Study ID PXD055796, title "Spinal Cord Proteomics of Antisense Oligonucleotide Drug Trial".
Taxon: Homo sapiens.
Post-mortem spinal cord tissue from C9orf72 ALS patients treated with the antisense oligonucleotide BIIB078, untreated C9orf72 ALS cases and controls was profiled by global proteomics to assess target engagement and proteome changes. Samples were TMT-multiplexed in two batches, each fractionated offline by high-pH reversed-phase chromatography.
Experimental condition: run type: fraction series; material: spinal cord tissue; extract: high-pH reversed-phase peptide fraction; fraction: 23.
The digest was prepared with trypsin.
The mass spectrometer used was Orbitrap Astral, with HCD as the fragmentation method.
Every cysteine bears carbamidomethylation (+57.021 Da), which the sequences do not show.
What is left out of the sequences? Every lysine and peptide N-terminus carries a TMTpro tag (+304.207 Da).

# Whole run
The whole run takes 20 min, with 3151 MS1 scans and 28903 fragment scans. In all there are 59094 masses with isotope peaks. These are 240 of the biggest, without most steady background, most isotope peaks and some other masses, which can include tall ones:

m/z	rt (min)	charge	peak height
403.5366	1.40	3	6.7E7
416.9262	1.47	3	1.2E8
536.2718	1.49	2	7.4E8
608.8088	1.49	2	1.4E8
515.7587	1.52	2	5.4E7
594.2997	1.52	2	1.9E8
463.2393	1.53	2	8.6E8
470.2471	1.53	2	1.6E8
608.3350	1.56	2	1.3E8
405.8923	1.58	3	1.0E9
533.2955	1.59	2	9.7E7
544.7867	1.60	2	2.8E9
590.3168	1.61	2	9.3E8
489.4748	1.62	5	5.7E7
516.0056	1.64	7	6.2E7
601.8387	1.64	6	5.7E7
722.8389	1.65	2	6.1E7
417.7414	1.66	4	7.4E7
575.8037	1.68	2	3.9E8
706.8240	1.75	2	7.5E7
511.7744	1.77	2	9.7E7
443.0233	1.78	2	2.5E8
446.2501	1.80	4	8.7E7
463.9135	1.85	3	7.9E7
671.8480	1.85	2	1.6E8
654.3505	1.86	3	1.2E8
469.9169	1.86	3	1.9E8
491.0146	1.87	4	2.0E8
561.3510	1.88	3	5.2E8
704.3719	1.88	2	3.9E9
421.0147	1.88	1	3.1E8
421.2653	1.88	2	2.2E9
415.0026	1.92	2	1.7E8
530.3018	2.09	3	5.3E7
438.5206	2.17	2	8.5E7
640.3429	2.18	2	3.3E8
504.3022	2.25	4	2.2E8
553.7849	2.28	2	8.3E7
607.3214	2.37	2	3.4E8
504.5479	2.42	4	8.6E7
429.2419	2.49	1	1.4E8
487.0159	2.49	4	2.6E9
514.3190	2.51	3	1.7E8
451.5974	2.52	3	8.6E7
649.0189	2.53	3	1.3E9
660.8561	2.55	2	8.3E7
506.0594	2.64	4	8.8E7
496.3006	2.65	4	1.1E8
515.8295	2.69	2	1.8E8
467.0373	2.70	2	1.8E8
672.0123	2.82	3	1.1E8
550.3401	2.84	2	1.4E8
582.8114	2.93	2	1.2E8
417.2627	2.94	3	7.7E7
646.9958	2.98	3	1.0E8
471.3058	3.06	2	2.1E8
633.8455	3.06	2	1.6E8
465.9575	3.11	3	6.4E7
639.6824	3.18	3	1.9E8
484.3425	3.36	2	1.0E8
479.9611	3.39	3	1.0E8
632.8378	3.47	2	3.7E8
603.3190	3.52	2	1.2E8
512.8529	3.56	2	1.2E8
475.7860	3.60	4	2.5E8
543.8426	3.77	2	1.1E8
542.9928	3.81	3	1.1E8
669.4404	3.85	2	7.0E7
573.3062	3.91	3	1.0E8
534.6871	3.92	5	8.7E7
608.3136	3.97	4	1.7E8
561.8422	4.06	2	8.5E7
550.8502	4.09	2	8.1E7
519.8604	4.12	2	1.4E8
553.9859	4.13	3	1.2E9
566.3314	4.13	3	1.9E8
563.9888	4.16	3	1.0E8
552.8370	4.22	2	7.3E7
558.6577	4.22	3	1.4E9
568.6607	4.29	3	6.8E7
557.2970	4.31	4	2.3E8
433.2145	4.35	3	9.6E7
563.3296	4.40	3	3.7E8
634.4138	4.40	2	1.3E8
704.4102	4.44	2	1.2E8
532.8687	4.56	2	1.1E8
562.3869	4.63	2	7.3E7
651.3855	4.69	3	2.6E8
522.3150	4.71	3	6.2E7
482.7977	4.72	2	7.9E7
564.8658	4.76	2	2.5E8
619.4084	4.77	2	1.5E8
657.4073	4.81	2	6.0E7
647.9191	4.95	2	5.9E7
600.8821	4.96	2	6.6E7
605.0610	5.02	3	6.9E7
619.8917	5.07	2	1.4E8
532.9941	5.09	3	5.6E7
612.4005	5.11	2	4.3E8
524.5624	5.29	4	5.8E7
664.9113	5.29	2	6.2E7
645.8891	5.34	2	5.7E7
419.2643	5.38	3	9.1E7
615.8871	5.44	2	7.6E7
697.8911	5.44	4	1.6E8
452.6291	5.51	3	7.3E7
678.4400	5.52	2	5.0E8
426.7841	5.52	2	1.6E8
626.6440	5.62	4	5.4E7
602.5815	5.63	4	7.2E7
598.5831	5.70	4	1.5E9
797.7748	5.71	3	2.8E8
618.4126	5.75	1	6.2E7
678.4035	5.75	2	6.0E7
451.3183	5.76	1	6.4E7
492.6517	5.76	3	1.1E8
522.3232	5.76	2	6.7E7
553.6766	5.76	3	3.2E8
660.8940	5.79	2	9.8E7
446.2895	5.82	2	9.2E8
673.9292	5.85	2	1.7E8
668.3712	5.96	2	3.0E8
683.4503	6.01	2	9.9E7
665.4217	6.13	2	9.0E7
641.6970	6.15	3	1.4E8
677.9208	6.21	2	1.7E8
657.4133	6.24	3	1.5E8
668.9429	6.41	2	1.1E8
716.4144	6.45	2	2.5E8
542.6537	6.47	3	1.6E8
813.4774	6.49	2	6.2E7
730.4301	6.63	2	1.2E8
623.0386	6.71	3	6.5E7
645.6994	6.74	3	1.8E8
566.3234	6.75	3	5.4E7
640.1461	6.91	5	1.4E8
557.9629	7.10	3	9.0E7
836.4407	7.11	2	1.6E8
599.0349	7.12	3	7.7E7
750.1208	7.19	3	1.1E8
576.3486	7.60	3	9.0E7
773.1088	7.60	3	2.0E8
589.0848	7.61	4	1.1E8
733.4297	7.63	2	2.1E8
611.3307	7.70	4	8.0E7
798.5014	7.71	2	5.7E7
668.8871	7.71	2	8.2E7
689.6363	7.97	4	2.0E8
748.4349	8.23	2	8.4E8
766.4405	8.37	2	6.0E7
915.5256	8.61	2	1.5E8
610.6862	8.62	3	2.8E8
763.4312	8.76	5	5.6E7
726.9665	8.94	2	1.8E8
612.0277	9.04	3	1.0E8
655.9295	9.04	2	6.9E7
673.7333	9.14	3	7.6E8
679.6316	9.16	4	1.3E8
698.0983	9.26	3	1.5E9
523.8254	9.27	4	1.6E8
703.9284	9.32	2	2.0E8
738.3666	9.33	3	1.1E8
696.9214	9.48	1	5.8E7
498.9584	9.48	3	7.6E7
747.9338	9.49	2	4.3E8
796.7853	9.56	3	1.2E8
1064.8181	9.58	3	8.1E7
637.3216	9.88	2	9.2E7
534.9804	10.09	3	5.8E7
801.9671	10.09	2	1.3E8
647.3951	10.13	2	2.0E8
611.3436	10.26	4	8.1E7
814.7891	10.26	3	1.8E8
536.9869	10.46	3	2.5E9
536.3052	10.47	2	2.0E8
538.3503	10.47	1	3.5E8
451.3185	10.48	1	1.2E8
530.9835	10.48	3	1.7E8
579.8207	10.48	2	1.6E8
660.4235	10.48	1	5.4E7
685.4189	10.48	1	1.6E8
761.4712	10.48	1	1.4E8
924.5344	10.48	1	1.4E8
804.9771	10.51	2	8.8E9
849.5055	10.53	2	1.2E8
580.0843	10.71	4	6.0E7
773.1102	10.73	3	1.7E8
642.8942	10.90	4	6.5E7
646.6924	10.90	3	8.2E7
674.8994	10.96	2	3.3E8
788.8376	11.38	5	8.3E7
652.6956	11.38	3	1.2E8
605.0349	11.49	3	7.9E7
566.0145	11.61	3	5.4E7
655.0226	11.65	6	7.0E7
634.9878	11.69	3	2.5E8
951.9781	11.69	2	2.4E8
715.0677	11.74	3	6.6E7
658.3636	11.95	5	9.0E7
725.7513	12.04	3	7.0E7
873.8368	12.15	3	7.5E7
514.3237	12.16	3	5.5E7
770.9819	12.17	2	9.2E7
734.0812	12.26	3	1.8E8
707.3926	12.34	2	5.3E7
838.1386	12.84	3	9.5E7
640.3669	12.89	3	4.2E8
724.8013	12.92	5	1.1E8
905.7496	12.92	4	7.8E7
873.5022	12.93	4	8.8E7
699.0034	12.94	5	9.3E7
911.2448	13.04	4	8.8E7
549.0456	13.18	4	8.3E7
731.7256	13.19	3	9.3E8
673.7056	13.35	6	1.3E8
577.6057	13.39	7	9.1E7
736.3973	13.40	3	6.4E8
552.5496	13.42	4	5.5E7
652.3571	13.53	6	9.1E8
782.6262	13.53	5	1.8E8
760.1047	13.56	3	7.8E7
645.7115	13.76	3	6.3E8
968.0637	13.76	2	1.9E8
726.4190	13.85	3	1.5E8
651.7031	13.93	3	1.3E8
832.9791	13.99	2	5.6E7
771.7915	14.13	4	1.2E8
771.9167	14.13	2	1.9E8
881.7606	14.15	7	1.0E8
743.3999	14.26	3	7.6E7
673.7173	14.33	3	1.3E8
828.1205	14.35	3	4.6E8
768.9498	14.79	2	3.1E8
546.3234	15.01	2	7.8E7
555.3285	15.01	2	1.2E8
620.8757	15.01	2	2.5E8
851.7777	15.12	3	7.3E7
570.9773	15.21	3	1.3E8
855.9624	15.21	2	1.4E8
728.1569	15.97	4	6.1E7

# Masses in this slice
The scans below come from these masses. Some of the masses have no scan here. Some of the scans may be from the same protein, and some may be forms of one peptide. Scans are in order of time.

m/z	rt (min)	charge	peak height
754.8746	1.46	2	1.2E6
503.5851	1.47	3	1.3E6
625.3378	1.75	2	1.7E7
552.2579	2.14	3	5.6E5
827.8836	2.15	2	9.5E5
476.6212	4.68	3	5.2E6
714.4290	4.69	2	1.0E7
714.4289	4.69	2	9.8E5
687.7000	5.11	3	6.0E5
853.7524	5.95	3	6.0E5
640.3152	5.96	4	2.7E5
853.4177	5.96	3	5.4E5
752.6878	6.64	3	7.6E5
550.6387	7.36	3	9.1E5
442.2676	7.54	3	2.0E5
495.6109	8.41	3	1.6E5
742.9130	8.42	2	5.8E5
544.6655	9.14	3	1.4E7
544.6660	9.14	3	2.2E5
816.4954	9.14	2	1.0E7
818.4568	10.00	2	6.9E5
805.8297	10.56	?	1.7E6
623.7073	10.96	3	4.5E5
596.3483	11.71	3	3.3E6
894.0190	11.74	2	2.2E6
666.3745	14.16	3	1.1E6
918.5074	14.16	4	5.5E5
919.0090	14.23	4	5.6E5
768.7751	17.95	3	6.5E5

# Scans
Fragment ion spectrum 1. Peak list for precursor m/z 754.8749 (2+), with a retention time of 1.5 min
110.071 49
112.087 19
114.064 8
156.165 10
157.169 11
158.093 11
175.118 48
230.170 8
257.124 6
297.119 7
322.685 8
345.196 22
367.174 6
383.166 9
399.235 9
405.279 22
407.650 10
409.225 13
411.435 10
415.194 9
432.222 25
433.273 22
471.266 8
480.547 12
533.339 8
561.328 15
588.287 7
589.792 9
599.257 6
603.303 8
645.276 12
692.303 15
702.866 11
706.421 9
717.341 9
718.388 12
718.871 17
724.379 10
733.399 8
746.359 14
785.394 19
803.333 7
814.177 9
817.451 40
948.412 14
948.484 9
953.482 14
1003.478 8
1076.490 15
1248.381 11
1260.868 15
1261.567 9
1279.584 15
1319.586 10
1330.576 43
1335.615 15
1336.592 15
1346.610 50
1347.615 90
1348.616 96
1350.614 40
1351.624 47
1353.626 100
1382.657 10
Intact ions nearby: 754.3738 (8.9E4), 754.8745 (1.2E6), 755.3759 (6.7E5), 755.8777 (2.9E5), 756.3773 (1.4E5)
Assignments: Imm-R-NH3 112.087, y1-NH3 158.093, y1 175.118, a1 405.279, y3-NH3 415.194, y3 432.222, b1 433.273, a2 533.339, b2 561.328, y5 692.303, prec-NH3 2+ 746.359, y6-NH3 803.333, b4 817.451, y7 948.412, b5 948.484, y8 1076.490
Proposed peptides:
* QQQQMEQER 99%
Source protein: Plectin (PLEC, Q15149)

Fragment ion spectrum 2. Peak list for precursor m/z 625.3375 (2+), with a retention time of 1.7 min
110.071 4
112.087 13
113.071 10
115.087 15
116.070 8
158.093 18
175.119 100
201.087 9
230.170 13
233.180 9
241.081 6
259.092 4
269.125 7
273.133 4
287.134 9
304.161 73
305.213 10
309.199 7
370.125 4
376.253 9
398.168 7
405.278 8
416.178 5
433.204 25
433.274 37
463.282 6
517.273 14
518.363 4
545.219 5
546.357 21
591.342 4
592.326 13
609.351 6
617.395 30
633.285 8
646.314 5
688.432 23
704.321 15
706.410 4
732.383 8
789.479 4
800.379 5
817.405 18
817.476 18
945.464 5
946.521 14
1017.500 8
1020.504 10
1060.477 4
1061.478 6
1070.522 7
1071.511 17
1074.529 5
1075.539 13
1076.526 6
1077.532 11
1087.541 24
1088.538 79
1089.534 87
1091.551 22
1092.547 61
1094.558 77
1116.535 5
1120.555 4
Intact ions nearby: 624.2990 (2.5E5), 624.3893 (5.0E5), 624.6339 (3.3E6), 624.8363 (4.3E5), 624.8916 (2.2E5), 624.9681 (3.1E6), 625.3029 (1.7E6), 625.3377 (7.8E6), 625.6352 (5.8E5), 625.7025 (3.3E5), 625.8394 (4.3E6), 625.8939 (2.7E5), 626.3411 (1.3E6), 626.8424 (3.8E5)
Assignments: Imm-R-NH3 112.087, y1-NH3 158.093, y1 175.119, internal AE 201.087, internal EE-H2O 241.081, internal EE 259.092, y2-NH3 287.134, y2 304.161, intact tag 305.213, a1 405.278, y3-NH3 416.178, y3 433.204, b1 433.274, a2 518.363, y4-NH3 545.219, b2 546.357, b3 617.395, y5 633.285, b4 688.432, y6 704.321, a5 789.479, y7-NH3 800.379, y7 817.405, b5 817.476, b6 946.521
Proposed peptides:
* QLAAEEER 99%
Source protein: Plectin (PLEC, Q15149)

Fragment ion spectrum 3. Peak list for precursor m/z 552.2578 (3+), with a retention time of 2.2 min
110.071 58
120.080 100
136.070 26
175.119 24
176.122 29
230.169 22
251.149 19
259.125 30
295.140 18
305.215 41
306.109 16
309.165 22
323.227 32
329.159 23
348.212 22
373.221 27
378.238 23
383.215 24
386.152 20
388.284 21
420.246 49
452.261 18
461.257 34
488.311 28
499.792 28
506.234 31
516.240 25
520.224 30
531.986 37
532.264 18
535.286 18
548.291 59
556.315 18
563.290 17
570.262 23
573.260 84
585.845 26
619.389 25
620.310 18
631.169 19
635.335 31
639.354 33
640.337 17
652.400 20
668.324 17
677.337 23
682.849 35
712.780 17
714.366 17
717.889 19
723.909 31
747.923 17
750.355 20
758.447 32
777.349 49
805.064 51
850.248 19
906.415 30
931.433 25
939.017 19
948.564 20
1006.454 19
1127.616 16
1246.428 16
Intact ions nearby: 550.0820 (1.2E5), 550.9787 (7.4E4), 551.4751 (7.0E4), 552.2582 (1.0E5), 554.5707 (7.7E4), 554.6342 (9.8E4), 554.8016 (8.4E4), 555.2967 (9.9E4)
Assignments: Imm-F 120.080, y1 175.119, intact tag 305.215, b1 420.246, y4 516.240, y5 573.260, b3 635.335, b4 750.355, y7 777.349
Proposed peptides:
* DSQDAGGFGPEDR 99%
Source protein: Plectin (PLEC, Q15149)

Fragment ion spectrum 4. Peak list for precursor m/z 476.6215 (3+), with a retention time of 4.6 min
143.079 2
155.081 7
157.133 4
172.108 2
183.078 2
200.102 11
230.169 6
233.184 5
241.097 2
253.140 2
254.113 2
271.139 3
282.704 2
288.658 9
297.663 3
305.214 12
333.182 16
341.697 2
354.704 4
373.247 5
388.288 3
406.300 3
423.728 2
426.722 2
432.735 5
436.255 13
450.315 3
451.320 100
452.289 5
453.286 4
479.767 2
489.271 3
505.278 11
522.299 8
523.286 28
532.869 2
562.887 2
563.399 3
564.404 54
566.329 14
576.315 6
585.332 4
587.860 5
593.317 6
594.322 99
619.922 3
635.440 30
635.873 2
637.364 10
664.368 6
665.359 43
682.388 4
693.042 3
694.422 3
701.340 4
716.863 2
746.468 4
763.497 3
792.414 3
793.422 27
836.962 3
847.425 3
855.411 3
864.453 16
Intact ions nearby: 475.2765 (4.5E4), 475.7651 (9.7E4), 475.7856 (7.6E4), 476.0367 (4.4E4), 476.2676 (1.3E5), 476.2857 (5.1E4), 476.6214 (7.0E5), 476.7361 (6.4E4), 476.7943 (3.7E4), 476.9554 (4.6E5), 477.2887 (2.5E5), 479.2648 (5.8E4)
Assignments: internal AA 143.079, internal AQ-CO 172.108, internal AQ 200.102, internal AAQ 271.139, y2 2+ 282.704, intact tag 305.214, b1 436.255, y1 451.320, y6 2+ 453.286, b2-H2O 505.278, b2 523.286, y2 564.404, a3 566.329, b3-H2O 576.315, b3 594.322, y3 635.440, a4 637.364, b4 665.359, y4-NH3 746.468, y4 763.497, b5 793.422, b6-NH3 847.425, b6 864.453
Proposed peptides:
* MSAAQALK 99%
Source protein: Plectin (PLEC, Q15149)

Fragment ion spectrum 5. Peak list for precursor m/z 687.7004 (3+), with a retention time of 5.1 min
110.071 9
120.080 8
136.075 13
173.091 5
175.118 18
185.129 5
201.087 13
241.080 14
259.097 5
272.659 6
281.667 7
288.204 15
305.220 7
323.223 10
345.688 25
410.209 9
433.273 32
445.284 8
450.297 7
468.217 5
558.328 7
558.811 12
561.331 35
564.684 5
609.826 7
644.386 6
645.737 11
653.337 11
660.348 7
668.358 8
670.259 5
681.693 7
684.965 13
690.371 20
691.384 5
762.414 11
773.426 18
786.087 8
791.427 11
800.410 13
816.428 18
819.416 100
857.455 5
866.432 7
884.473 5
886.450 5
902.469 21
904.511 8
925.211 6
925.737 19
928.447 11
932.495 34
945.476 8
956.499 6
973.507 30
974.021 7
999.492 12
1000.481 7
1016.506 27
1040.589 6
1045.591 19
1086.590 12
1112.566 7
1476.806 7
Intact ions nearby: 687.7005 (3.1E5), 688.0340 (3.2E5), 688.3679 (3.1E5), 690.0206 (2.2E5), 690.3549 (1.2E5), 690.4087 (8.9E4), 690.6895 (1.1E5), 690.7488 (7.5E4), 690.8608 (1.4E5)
Assignments: internal AE-CO 173.091, y1 175.118, internal LA 185.129, internal AE 201.087, y2 288.204, b1 433.273, y3 445.284, b2 561.331, prec-H2O 3+ 681.693, b3 690.371, y6 816.428, b4 819.416, y7-NH3 928.447, b5 932.495, y7 945.476, y8-NH3 999.492, y8 1016.506, b6 1045.591, y9-NH3 1112.566
Proposed peptides:
* QQEELLAEENQR(cit)LR 85%
Source protein: Plectin (PLEC, Q15149)

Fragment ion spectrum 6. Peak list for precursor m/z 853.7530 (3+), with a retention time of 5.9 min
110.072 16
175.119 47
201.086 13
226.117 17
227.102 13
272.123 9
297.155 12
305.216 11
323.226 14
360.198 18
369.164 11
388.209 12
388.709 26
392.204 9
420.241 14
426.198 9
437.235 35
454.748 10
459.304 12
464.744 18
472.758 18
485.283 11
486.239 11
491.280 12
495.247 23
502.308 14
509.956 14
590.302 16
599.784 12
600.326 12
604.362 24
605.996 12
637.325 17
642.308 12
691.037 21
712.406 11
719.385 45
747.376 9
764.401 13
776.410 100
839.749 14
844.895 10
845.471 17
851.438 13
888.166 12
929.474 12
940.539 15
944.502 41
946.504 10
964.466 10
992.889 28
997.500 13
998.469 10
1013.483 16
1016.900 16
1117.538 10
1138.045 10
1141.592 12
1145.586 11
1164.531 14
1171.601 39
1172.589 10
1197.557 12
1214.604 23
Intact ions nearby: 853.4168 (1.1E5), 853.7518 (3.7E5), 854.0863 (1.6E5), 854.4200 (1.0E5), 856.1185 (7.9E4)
Assignments: Imm-H 110.072, y1 175.119, internal GPA 226.117, internal AAE 272.123, internal GPAA 297.155, intact tag 305.216, b1 420.241, b2 491.280, b3 604.362, b4 719.385, b5 776.410, b7 944.502
Proposed peptides:
* DALDGPAAEAEPEHSFDGLRR isolated at M+2 70%
Source protein: Plectin (PLEC, Q15149), if the peptide is right

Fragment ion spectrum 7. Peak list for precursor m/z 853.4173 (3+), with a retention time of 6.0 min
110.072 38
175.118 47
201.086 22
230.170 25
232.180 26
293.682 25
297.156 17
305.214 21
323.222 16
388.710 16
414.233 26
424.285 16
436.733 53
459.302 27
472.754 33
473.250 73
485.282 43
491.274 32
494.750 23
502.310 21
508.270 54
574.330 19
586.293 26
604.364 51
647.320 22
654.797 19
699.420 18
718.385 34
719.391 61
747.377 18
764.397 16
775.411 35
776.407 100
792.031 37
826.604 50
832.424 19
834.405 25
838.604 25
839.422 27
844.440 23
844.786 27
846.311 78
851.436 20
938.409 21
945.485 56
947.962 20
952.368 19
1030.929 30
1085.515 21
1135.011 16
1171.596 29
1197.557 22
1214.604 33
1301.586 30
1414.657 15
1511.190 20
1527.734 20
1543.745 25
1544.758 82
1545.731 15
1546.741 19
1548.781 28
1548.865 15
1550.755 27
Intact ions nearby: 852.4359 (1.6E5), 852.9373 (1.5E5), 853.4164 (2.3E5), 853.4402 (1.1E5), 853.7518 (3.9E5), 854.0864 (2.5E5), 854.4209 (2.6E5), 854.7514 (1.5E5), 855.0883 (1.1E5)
Assignments: Imm-H 110.072, y1 175.118, internal GPAA 297.156, intact tag 305.214, y4-NH3 485.282, b2 491.274, y8 2+ 494.750, y4 502.310, b3 604.364, b4 719.391, y6-NH3 747.377, y6 764.397, b5 776.407, y7-NH3 834.405, y7 851.436, y10-NH3 1197.557, y10 1214.604, y12 1414.657
Proposed peptides:
* DALDGPAAEAEPEHSFDGLR(cit)R 90%
Source protein: Plectin (PLEC, Q15149)

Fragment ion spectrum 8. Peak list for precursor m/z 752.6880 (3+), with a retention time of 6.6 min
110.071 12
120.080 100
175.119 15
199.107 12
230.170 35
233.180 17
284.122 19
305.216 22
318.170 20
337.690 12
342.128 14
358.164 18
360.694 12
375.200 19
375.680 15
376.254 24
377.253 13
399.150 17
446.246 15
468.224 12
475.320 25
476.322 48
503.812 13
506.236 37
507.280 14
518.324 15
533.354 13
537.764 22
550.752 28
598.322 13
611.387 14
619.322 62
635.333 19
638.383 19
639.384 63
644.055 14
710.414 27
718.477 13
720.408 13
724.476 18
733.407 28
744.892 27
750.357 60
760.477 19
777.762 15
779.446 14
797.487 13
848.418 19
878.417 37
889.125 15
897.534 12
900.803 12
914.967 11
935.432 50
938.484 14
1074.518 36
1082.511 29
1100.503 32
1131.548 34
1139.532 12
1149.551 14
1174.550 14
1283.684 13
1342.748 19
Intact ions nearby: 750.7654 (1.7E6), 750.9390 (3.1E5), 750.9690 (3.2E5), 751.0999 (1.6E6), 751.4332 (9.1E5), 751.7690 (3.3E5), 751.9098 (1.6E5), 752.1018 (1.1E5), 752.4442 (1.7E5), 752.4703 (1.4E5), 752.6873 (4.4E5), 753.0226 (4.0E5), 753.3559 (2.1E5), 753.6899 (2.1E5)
Assignments: Imm-F 120.080, y1 175.119, internal GPE 284.122, intact tag 305.216, internal PED 342.128, y3 375.200, internal GPED 399.150, y4 506.236, b2 507.280, y5 619.322, b3 635.333, b4 750.357, b6 878.417, b7 935.432, b8 1082.511, b9 1139.532
Proposed peptides:
* DSQDAGGFGPEDRLMAER isolated at M+1 90%
Source protein: Plectin (PLEC, Q15149)

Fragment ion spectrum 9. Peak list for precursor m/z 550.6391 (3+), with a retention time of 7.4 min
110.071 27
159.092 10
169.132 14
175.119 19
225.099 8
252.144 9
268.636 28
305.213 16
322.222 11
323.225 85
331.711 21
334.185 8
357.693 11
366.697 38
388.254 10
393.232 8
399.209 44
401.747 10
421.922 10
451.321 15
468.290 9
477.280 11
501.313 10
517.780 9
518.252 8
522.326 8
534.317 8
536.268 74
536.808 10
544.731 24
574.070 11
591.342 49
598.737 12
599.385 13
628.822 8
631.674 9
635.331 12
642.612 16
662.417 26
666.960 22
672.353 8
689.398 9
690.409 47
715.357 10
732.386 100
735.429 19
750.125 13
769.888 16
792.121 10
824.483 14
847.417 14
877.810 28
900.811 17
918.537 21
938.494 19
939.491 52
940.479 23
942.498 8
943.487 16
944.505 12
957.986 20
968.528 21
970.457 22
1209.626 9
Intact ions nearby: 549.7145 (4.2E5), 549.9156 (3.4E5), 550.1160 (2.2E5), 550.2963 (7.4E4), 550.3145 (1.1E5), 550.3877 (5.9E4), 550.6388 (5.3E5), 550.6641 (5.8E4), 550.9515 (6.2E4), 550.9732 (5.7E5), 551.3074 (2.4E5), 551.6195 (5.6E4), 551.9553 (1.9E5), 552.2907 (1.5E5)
Assignments: Imm-H 110.071, y1 175.119, internal HS 225.099, y4 2+ 268.636, intact tag 305.213, internal PVH 334.185, y6-H2O 2+ 357.693, y6 2+ 366.697, y3 399.209, y4-H2O 518.252, b3 534.317, y4 536.268, b4 591.342, y12-H2O 2+ 628.822, y5 635.331, a5 662.417, b5 690.409, y6-NH3 715.357, y6 732.386, y7 847.417, y8-H2O 942.498, y8-NH3 943.487
Proposed peptides:
* ATGGVIDPVHSHR 99%
Source protein: Plectin (PLEC, Q15149) (or a close relative)

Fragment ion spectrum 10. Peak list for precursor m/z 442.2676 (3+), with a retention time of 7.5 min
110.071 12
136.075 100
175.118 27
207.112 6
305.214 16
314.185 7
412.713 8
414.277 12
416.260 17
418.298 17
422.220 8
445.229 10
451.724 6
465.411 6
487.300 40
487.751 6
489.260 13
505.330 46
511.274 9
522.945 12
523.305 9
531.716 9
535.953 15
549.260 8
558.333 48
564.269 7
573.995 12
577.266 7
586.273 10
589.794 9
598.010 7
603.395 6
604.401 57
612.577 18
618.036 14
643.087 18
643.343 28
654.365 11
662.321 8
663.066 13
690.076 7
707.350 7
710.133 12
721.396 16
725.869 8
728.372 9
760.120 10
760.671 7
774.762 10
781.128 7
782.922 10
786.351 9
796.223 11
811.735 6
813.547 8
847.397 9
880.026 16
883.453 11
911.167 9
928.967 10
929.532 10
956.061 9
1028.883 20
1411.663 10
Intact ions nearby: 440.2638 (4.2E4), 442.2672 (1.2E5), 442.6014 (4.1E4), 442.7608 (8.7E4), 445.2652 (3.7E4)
Assignments: Imm-Y 136.075, y1 175.118, intact tag 305.214, y3 416.260, b1 418.298, y4 487.300, b2 505.330, y5 558.333, b3 604.401, y6 721.396
Proposed peptides:
* LSVYAALQR 99%
Source protein: Plectin (PLEC, Q15149)

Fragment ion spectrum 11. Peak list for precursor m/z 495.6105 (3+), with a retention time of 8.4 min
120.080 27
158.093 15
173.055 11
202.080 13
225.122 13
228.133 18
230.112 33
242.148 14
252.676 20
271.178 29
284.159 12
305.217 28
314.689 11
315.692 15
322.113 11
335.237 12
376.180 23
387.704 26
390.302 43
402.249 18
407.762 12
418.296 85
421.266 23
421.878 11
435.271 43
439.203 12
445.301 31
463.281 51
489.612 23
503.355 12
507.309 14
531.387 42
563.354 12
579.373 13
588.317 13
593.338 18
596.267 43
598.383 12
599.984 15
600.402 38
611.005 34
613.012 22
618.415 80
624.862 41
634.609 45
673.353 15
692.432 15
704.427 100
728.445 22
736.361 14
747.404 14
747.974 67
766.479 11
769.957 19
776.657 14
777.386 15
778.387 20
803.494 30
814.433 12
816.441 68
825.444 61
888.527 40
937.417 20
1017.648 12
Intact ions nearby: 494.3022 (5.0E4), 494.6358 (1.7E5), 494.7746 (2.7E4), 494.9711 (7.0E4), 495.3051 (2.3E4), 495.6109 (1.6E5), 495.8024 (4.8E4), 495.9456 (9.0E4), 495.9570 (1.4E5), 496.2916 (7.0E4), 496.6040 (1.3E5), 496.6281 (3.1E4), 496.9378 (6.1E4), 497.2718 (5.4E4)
Assignments: Imm-F 120.080, y1-NH3 158.093, y2-NH3 271.178, a1 390.302, b1 418.296, y3 435.271, prec-H2O 3+ 489.612, b2 531.387, y5 593.338, y7-NH3 777.386, y8-NH3 937.417
Proposed peptides:
* LLCSNSAFLR 90%
Source protein: NEDD8-activating enzyme E1 regulatory subunit (NAE1, Q13564)

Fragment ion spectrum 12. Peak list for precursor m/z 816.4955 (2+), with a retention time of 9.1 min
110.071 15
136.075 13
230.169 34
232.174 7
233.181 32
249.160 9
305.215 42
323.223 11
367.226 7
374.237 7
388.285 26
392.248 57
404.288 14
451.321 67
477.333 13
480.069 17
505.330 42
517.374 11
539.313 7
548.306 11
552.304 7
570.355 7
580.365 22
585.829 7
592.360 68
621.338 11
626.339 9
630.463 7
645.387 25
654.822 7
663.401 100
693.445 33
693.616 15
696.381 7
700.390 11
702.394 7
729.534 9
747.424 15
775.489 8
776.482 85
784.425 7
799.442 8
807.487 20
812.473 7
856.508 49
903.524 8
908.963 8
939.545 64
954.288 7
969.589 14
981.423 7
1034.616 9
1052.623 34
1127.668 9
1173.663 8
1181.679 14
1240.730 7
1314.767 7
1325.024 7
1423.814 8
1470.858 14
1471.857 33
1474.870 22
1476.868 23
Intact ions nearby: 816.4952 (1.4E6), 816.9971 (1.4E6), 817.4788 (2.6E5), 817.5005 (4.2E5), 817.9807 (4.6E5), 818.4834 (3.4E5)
Assignments: Imm-Y 136.075, intact tag 305.215, b1 392.248, y1 451.321, a2 477.333, b2 505.330, y2 580.365, b3 592.360, b4-H2O 645.387, b4 663.401, y3 693.445, b5 776.482, prec-H2O 2+ 807.487, y4 856.508, b6 939.545, y5 969.589, b7-H2O 1034.616, b7 1052.623, y7 1127.668, b8 1181.679, y8 1240.730
Proposed peptides:
* SLSAIYLEK 99%
Source protein: Plectin (PLEC, Q15149)

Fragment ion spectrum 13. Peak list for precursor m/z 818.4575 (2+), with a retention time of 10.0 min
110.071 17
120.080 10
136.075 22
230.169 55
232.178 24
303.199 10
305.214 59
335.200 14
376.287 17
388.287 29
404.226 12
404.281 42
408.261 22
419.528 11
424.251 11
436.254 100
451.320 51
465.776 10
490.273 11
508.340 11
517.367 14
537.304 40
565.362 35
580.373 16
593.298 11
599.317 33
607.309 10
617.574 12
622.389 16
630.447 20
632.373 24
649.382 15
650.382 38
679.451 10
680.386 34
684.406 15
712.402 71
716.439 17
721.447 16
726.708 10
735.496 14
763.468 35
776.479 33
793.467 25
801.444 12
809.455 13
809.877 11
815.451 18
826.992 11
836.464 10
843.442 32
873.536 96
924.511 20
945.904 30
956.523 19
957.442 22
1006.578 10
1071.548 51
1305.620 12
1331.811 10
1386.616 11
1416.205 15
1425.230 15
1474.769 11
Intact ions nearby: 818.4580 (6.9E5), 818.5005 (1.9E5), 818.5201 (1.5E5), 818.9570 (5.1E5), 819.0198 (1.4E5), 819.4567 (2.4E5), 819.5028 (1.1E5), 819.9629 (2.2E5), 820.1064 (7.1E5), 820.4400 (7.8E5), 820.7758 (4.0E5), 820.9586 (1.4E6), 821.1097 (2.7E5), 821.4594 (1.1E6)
Assignments: Imm-Y 136.075, intact tag 305.214, a1 408.261, b1 436.254, y1 451.320, y2 565.362, b2 599.317, y3 680.386, a3 684.406, b3 712.402, y4 793.467, prec-H2O 2+ 809.455, a4 815.451, b4 843.442, y5 924.511, b5 956.523, b6 1071.548
Proposed peptides:
* MYLMLDNK 99%
Source protein: Signal transducer and activator of transcription 1-alpha/beta (STAT1, P42224)

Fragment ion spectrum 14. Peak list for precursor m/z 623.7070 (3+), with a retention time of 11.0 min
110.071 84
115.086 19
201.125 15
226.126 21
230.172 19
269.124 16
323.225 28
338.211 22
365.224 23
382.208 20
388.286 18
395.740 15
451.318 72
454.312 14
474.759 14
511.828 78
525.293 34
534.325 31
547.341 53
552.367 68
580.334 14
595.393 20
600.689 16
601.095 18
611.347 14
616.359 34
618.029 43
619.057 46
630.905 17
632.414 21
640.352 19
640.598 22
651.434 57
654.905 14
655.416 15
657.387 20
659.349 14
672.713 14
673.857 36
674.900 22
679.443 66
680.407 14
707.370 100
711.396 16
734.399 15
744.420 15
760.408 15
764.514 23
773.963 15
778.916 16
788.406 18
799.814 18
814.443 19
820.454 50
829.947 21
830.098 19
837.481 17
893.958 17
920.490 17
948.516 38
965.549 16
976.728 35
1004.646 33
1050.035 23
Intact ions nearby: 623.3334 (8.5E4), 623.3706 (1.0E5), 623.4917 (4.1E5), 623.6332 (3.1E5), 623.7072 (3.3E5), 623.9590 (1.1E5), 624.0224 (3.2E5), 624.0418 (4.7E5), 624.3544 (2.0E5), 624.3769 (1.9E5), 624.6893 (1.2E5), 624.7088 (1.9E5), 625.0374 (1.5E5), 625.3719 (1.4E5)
Assignments: y1 451.318, b2 547.341, y2 552.367, prec-NH3 3+ 618.029, y3 651.434, b3 707.370, y4 764.514, b4 820.454
Proposed peptides:
* LECLQ(deam)RIVTK 85%
* LECLQRIVTK isolated at M+1 5%
Either deamidation, or the instrument picked a heavier isotope.
Source protein: Plectin (PLEC, Q15149)

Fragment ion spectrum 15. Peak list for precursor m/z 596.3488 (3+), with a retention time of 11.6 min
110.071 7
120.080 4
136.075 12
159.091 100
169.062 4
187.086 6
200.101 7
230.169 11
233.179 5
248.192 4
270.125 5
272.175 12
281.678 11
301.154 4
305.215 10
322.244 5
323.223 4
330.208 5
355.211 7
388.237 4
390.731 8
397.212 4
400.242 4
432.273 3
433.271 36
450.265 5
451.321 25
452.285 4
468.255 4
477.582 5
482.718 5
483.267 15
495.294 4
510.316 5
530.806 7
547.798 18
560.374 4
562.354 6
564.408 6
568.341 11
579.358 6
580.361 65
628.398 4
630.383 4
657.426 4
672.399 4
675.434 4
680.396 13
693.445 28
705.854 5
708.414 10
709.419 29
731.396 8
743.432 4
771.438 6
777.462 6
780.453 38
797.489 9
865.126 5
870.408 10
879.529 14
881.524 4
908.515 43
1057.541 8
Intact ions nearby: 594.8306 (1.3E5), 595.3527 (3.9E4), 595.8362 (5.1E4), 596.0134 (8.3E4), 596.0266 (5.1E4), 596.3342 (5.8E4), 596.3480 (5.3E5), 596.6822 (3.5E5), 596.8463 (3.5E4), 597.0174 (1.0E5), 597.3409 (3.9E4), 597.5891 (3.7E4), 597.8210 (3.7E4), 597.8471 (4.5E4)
Assignments: Imm-Y 136.075, Imm-W 159.091, internal AQ 200.101, y2-H2O 2+ 281.678, intact tag 305.215, b1 433.271, y1 451.321, y5-H2O 2+ 495.294, y6-H2O 2+ 530.806, y2-H2O 562.354, a2 568.341, y2 580.361, y3-H2O 675.434, y3 693.445, b3 709.419, b4 780.453, y4 879.529, b5 908.515
Proposed peptides:
* QYLAQWLEK 99%
Source protein: Signal transducer and activator of transcription 1-alpha/beta (STAT1, P42224)

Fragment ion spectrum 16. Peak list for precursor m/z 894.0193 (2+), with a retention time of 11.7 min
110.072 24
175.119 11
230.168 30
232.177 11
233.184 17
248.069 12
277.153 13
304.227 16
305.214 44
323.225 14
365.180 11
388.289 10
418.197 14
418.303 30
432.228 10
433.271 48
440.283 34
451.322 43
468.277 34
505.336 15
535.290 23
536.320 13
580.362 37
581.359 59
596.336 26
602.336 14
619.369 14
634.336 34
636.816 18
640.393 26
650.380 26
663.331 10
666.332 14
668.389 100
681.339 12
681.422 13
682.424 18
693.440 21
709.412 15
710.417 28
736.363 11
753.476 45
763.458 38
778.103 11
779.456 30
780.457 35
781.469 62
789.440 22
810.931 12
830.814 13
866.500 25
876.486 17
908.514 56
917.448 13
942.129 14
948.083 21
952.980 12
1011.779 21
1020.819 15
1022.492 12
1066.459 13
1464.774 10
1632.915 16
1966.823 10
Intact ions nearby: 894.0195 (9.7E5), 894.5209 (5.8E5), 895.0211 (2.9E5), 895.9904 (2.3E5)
The same neutral mass as scan 15, in a different charge state and at about the same time. Recurring here: that scan's b1, b3, b4, b5, y1, y2 and y3.
Assignments: intact tag 305.214, b1 433.271, y1 451.322, y2 580.362, b2 596.336, a3 681.422, y3 693.440, b3 709.412, b4 780.457, b5 908.514
Proposed peptides:
* QYLAQWLEK 99%
Source protein: Signal transducer and activator of transcription 1-alpha/beta (STAT1, P42224)

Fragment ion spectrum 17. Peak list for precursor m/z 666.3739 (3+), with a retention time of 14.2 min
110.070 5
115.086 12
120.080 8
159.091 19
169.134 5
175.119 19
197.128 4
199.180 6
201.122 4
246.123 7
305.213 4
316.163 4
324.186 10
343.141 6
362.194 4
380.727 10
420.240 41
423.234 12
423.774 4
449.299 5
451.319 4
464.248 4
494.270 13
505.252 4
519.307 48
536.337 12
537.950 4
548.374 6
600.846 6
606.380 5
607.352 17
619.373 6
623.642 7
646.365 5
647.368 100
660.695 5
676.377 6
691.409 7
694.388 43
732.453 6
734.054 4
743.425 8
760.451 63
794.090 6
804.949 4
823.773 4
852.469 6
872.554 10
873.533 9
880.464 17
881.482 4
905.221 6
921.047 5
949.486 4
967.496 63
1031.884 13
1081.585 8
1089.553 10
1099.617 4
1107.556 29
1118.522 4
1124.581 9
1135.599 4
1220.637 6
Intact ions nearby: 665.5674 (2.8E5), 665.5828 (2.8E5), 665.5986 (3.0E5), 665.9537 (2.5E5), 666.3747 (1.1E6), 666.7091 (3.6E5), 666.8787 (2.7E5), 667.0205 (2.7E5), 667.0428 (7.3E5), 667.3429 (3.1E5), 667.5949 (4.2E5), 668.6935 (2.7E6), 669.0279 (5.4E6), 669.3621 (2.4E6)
Assignments: Imm-F 120.080, Imm-W 159.091, y1 175.119, internal SL 201.122, intact tag 305.213, b1 420.240, y3 423.234, y4 494.270, b2 519.307, y5 607.352, a3 619.373, b3 647.368, y6-H2O 676.377, y6 694.388, a4 732.453, b4-NH3 743.425, b4 760.451, b5 873.533, y7 880.464, y8-H2O 949.486, y8 967.496
Proposed peptides:
* DVQLIRSWSLATFR isolated at M+1 90%
Source protein: Plectin (PLEC, Q15149)

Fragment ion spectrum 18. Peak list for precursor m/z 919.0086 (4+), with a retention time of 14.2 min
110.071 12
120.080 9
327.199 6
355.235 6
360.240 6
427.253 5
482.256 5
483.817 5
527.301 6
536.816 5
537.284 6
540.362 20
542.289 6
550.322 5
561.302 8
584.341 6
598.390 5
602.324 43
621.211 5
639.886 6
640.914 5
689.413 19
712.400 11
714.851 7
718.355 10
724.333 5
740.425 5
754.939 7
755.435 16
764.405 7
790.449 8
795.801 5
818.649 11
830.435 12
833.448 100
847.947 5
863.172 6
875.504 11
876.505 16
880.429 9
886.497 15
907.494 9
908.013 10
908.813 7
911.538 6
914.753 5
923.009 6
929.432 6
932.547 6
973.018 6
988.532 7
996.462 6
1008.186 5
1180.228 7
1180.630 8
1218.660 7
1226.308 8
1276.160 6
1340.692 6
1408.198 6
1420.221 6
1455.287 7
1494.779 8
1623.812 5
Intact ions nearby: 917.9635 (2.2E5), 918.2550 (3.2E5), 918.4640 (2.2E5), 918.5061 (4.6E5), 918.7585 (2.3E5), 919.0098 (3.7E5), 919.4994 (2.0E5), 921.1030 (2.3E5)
Assignments: Imm-H 110.071, y6 602.324, b7 2+ 689.413, b8 2+ 754.939, b8 2+ isotope 755.435, b9 2+ 790.449, y8 830.435, b11 2+ 875.504
Proposed peptides:
* KDLLPSDMAVALLEAQAGTGHIIDPATSAR isolated at M+3 60%
Source protein: Plectin (PLEC, Q15149), if the peptide is right

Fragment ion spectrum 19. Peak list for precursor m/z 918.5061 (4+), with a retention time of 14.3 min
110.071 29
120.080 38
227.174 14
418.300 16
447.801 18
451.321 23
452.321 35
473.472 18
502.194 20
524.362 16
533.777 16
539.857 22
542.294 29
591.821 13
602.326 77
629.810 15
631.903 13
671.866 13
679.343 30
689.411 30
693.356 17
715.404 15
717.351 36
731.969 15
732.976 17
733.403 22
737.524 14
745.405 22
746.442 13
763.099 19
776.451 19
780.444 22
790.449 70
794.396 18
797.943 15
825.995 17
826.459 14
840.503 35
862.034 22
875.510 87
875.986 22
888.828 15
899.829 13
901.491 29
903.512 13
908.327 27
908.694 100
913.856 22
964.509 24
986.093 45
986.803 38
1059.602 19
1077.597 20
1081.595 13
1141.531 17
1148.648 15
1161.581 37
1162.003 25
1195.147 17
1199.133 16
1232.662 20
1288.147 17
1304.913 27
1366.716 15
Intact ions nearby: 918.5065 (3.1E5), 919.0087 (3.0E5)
Assignments: Imm-H 110.071, internal PSDMA 502.194, b4 2+ 539.857, y6 602.326, b6 2+ 631.903, b7 2+ 689.411, y7 717.351, b1 737.524, b9 2+ 790.449, b11 2+ 875.510, y22 2+ 1081.595, y26-NH3 2+ 1288.147, y14 1366.716
Proposed peptides:
* KDLLPSDMAVALLEAQAGTGHIIDPATSAR isolated at M+1 85%
Source protein: Plectin (PLEC, Q15149)

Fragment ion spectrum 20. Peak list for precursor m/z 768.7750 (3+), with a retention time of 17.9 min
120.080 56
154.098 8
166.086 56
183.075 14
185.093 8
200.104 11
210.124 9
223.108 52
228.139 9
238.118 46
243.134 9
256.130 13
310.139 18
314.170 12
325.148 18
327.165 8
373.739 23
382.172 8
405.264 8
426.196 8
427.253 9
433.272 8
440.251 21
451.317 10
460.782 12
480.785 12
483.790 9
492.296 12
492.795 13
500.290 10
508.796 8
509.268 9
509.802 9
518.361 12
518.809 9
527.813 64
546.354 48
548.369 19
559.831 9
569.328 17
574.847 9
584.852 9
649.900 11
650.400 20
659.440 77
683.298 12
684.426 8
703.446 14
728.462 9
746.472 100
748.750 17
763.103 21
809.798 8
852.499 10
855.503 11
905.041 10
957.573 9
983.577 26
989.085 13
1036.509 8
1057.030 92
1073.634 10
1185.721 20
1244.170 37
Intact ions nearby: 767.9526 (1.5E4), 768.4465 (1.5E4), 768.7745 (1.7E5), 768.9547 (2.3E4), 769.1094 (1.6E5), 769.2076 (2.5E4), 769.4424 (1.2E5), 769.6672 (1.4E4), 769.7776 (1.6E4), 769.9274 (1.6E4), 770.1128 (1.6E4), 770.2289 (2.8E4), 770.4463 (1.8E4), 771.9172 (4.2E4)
Assignments: Imm-F 120.080, y1 166.086, y2 223.108, internal PGT-H2O 238.118, internal PGT 256.130, y3 310.139, internal LEA 314.170, internal PGTA 327.165, internal LLEA 427.253, b1 433.272, internal PGTAL 440.251, a2 518.361, b2 546.354, b3 659.440, b4-H2O 728.462, b4 746.472, prec-NH3 3+ 763.103, b7-H2O 983.577, b9 1185.721
Proposed peptides:
* QLLSPGTALILLEAQAASGF 90%
Source protein: Plectin (PLEC, Q15149)

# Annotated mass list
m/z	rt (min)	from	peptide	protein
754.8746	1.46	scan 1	QQQQMEQER	PLEC
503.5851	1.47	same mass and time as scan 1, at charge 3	QQQQMEQER	PLEC
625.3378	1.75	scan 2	QLAAEEER	PLEC
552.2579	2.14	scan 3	DSQDAGGFGPEDR	PLEC
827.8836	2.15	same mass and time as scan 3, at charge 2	DSQDAGGFGPEDR	PLEC
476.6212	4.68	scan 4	MSAAQALK	PLEC
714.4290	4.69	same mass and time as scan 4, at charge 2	MSAAQALK	PLEC
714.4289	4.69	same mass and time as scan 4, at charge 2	MSAAQALK	PLEC
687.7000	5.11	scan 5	QQEELLAEENQR(cit)LR	PLEC
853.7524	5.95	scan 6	DALDGPAAEAEPEHSFDGLRR isolated at M+2 (uncertain)	PLEC, if the peptide is right
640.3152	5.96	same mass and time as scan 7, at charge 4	DALDGPAAEAEPEHSFDGLR(cit)R	PLEC
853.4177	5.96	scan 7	DALDGPAAEAEPEHSFDGLR(cit)R	PLEC
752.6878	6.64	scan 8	DSQDAGGFGPEDRLMAER isolated at M+1	PLEC
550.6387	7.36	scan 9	ATGGVIDPVHSHR	PLEC (or a close relative)
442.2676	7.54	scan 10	LSVYAALQR	PLEC
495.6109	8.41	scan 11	LLCSNSAFLR	NAE1
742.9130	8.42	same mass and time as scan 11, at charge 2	LLCSNSAFLR	NAE1
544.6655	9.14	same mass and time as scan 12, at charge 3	SLSAIYLEK	PLEC
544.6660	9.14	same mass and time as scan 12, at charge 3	SLSAIYLEK	PLEC
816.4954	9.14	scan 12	SLSAIYLEK	PLEC
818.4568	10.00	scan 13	MYLMLDNK	STAT1
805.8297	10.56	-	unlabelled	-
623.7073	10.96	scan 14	LECLQ(deam)RIVTK	PLEC
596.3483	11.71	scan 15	QYLAQWLEK	STAT1
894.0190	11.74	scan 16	QYLAQWLEK	STAT1
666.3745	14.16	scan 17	DVQLIRSWSLATFR isolated at M+1	PLEC
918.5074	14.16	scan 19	KDLLPSDMAVALLEAQAGTGHIIDPATSAR isolated at M+1	PLEC
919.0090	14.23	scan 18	KDLLPSDMAVALLEAQAGTGHIIDPATSAR isolated at M+3 (uncertain)	PLEC, if the peptide is right
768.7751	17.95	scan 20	QLLSPGTALILLEAQAASGF	PLEC

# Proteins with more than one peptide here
- Scans 1, 2, 3, 4, 5, 7, 8, 9, 10, 12, 14, 17, 19 and 20: 14 peptides of Plectin (PLEC, Q15149). These scans cover residues 528-537, 1039-1052, 1076-1093, 1216-1224, 2111-2118, 2674-2682, 2719-2732, 2768-2788, 2847-2875, 2948-2960, 3183-3212 and 4505-4512 of its 4684 residues. 1 of the peptides could also come from a close relative. Scans 6 and 18 may belong here too.
- Scans 13, 15 and 16: 2 peptides of Signal transducer and activator of transcription 1-alpha/beta (STAT1, P42224). These scans cover residues 32-40 and 202-209 of its 750 residues.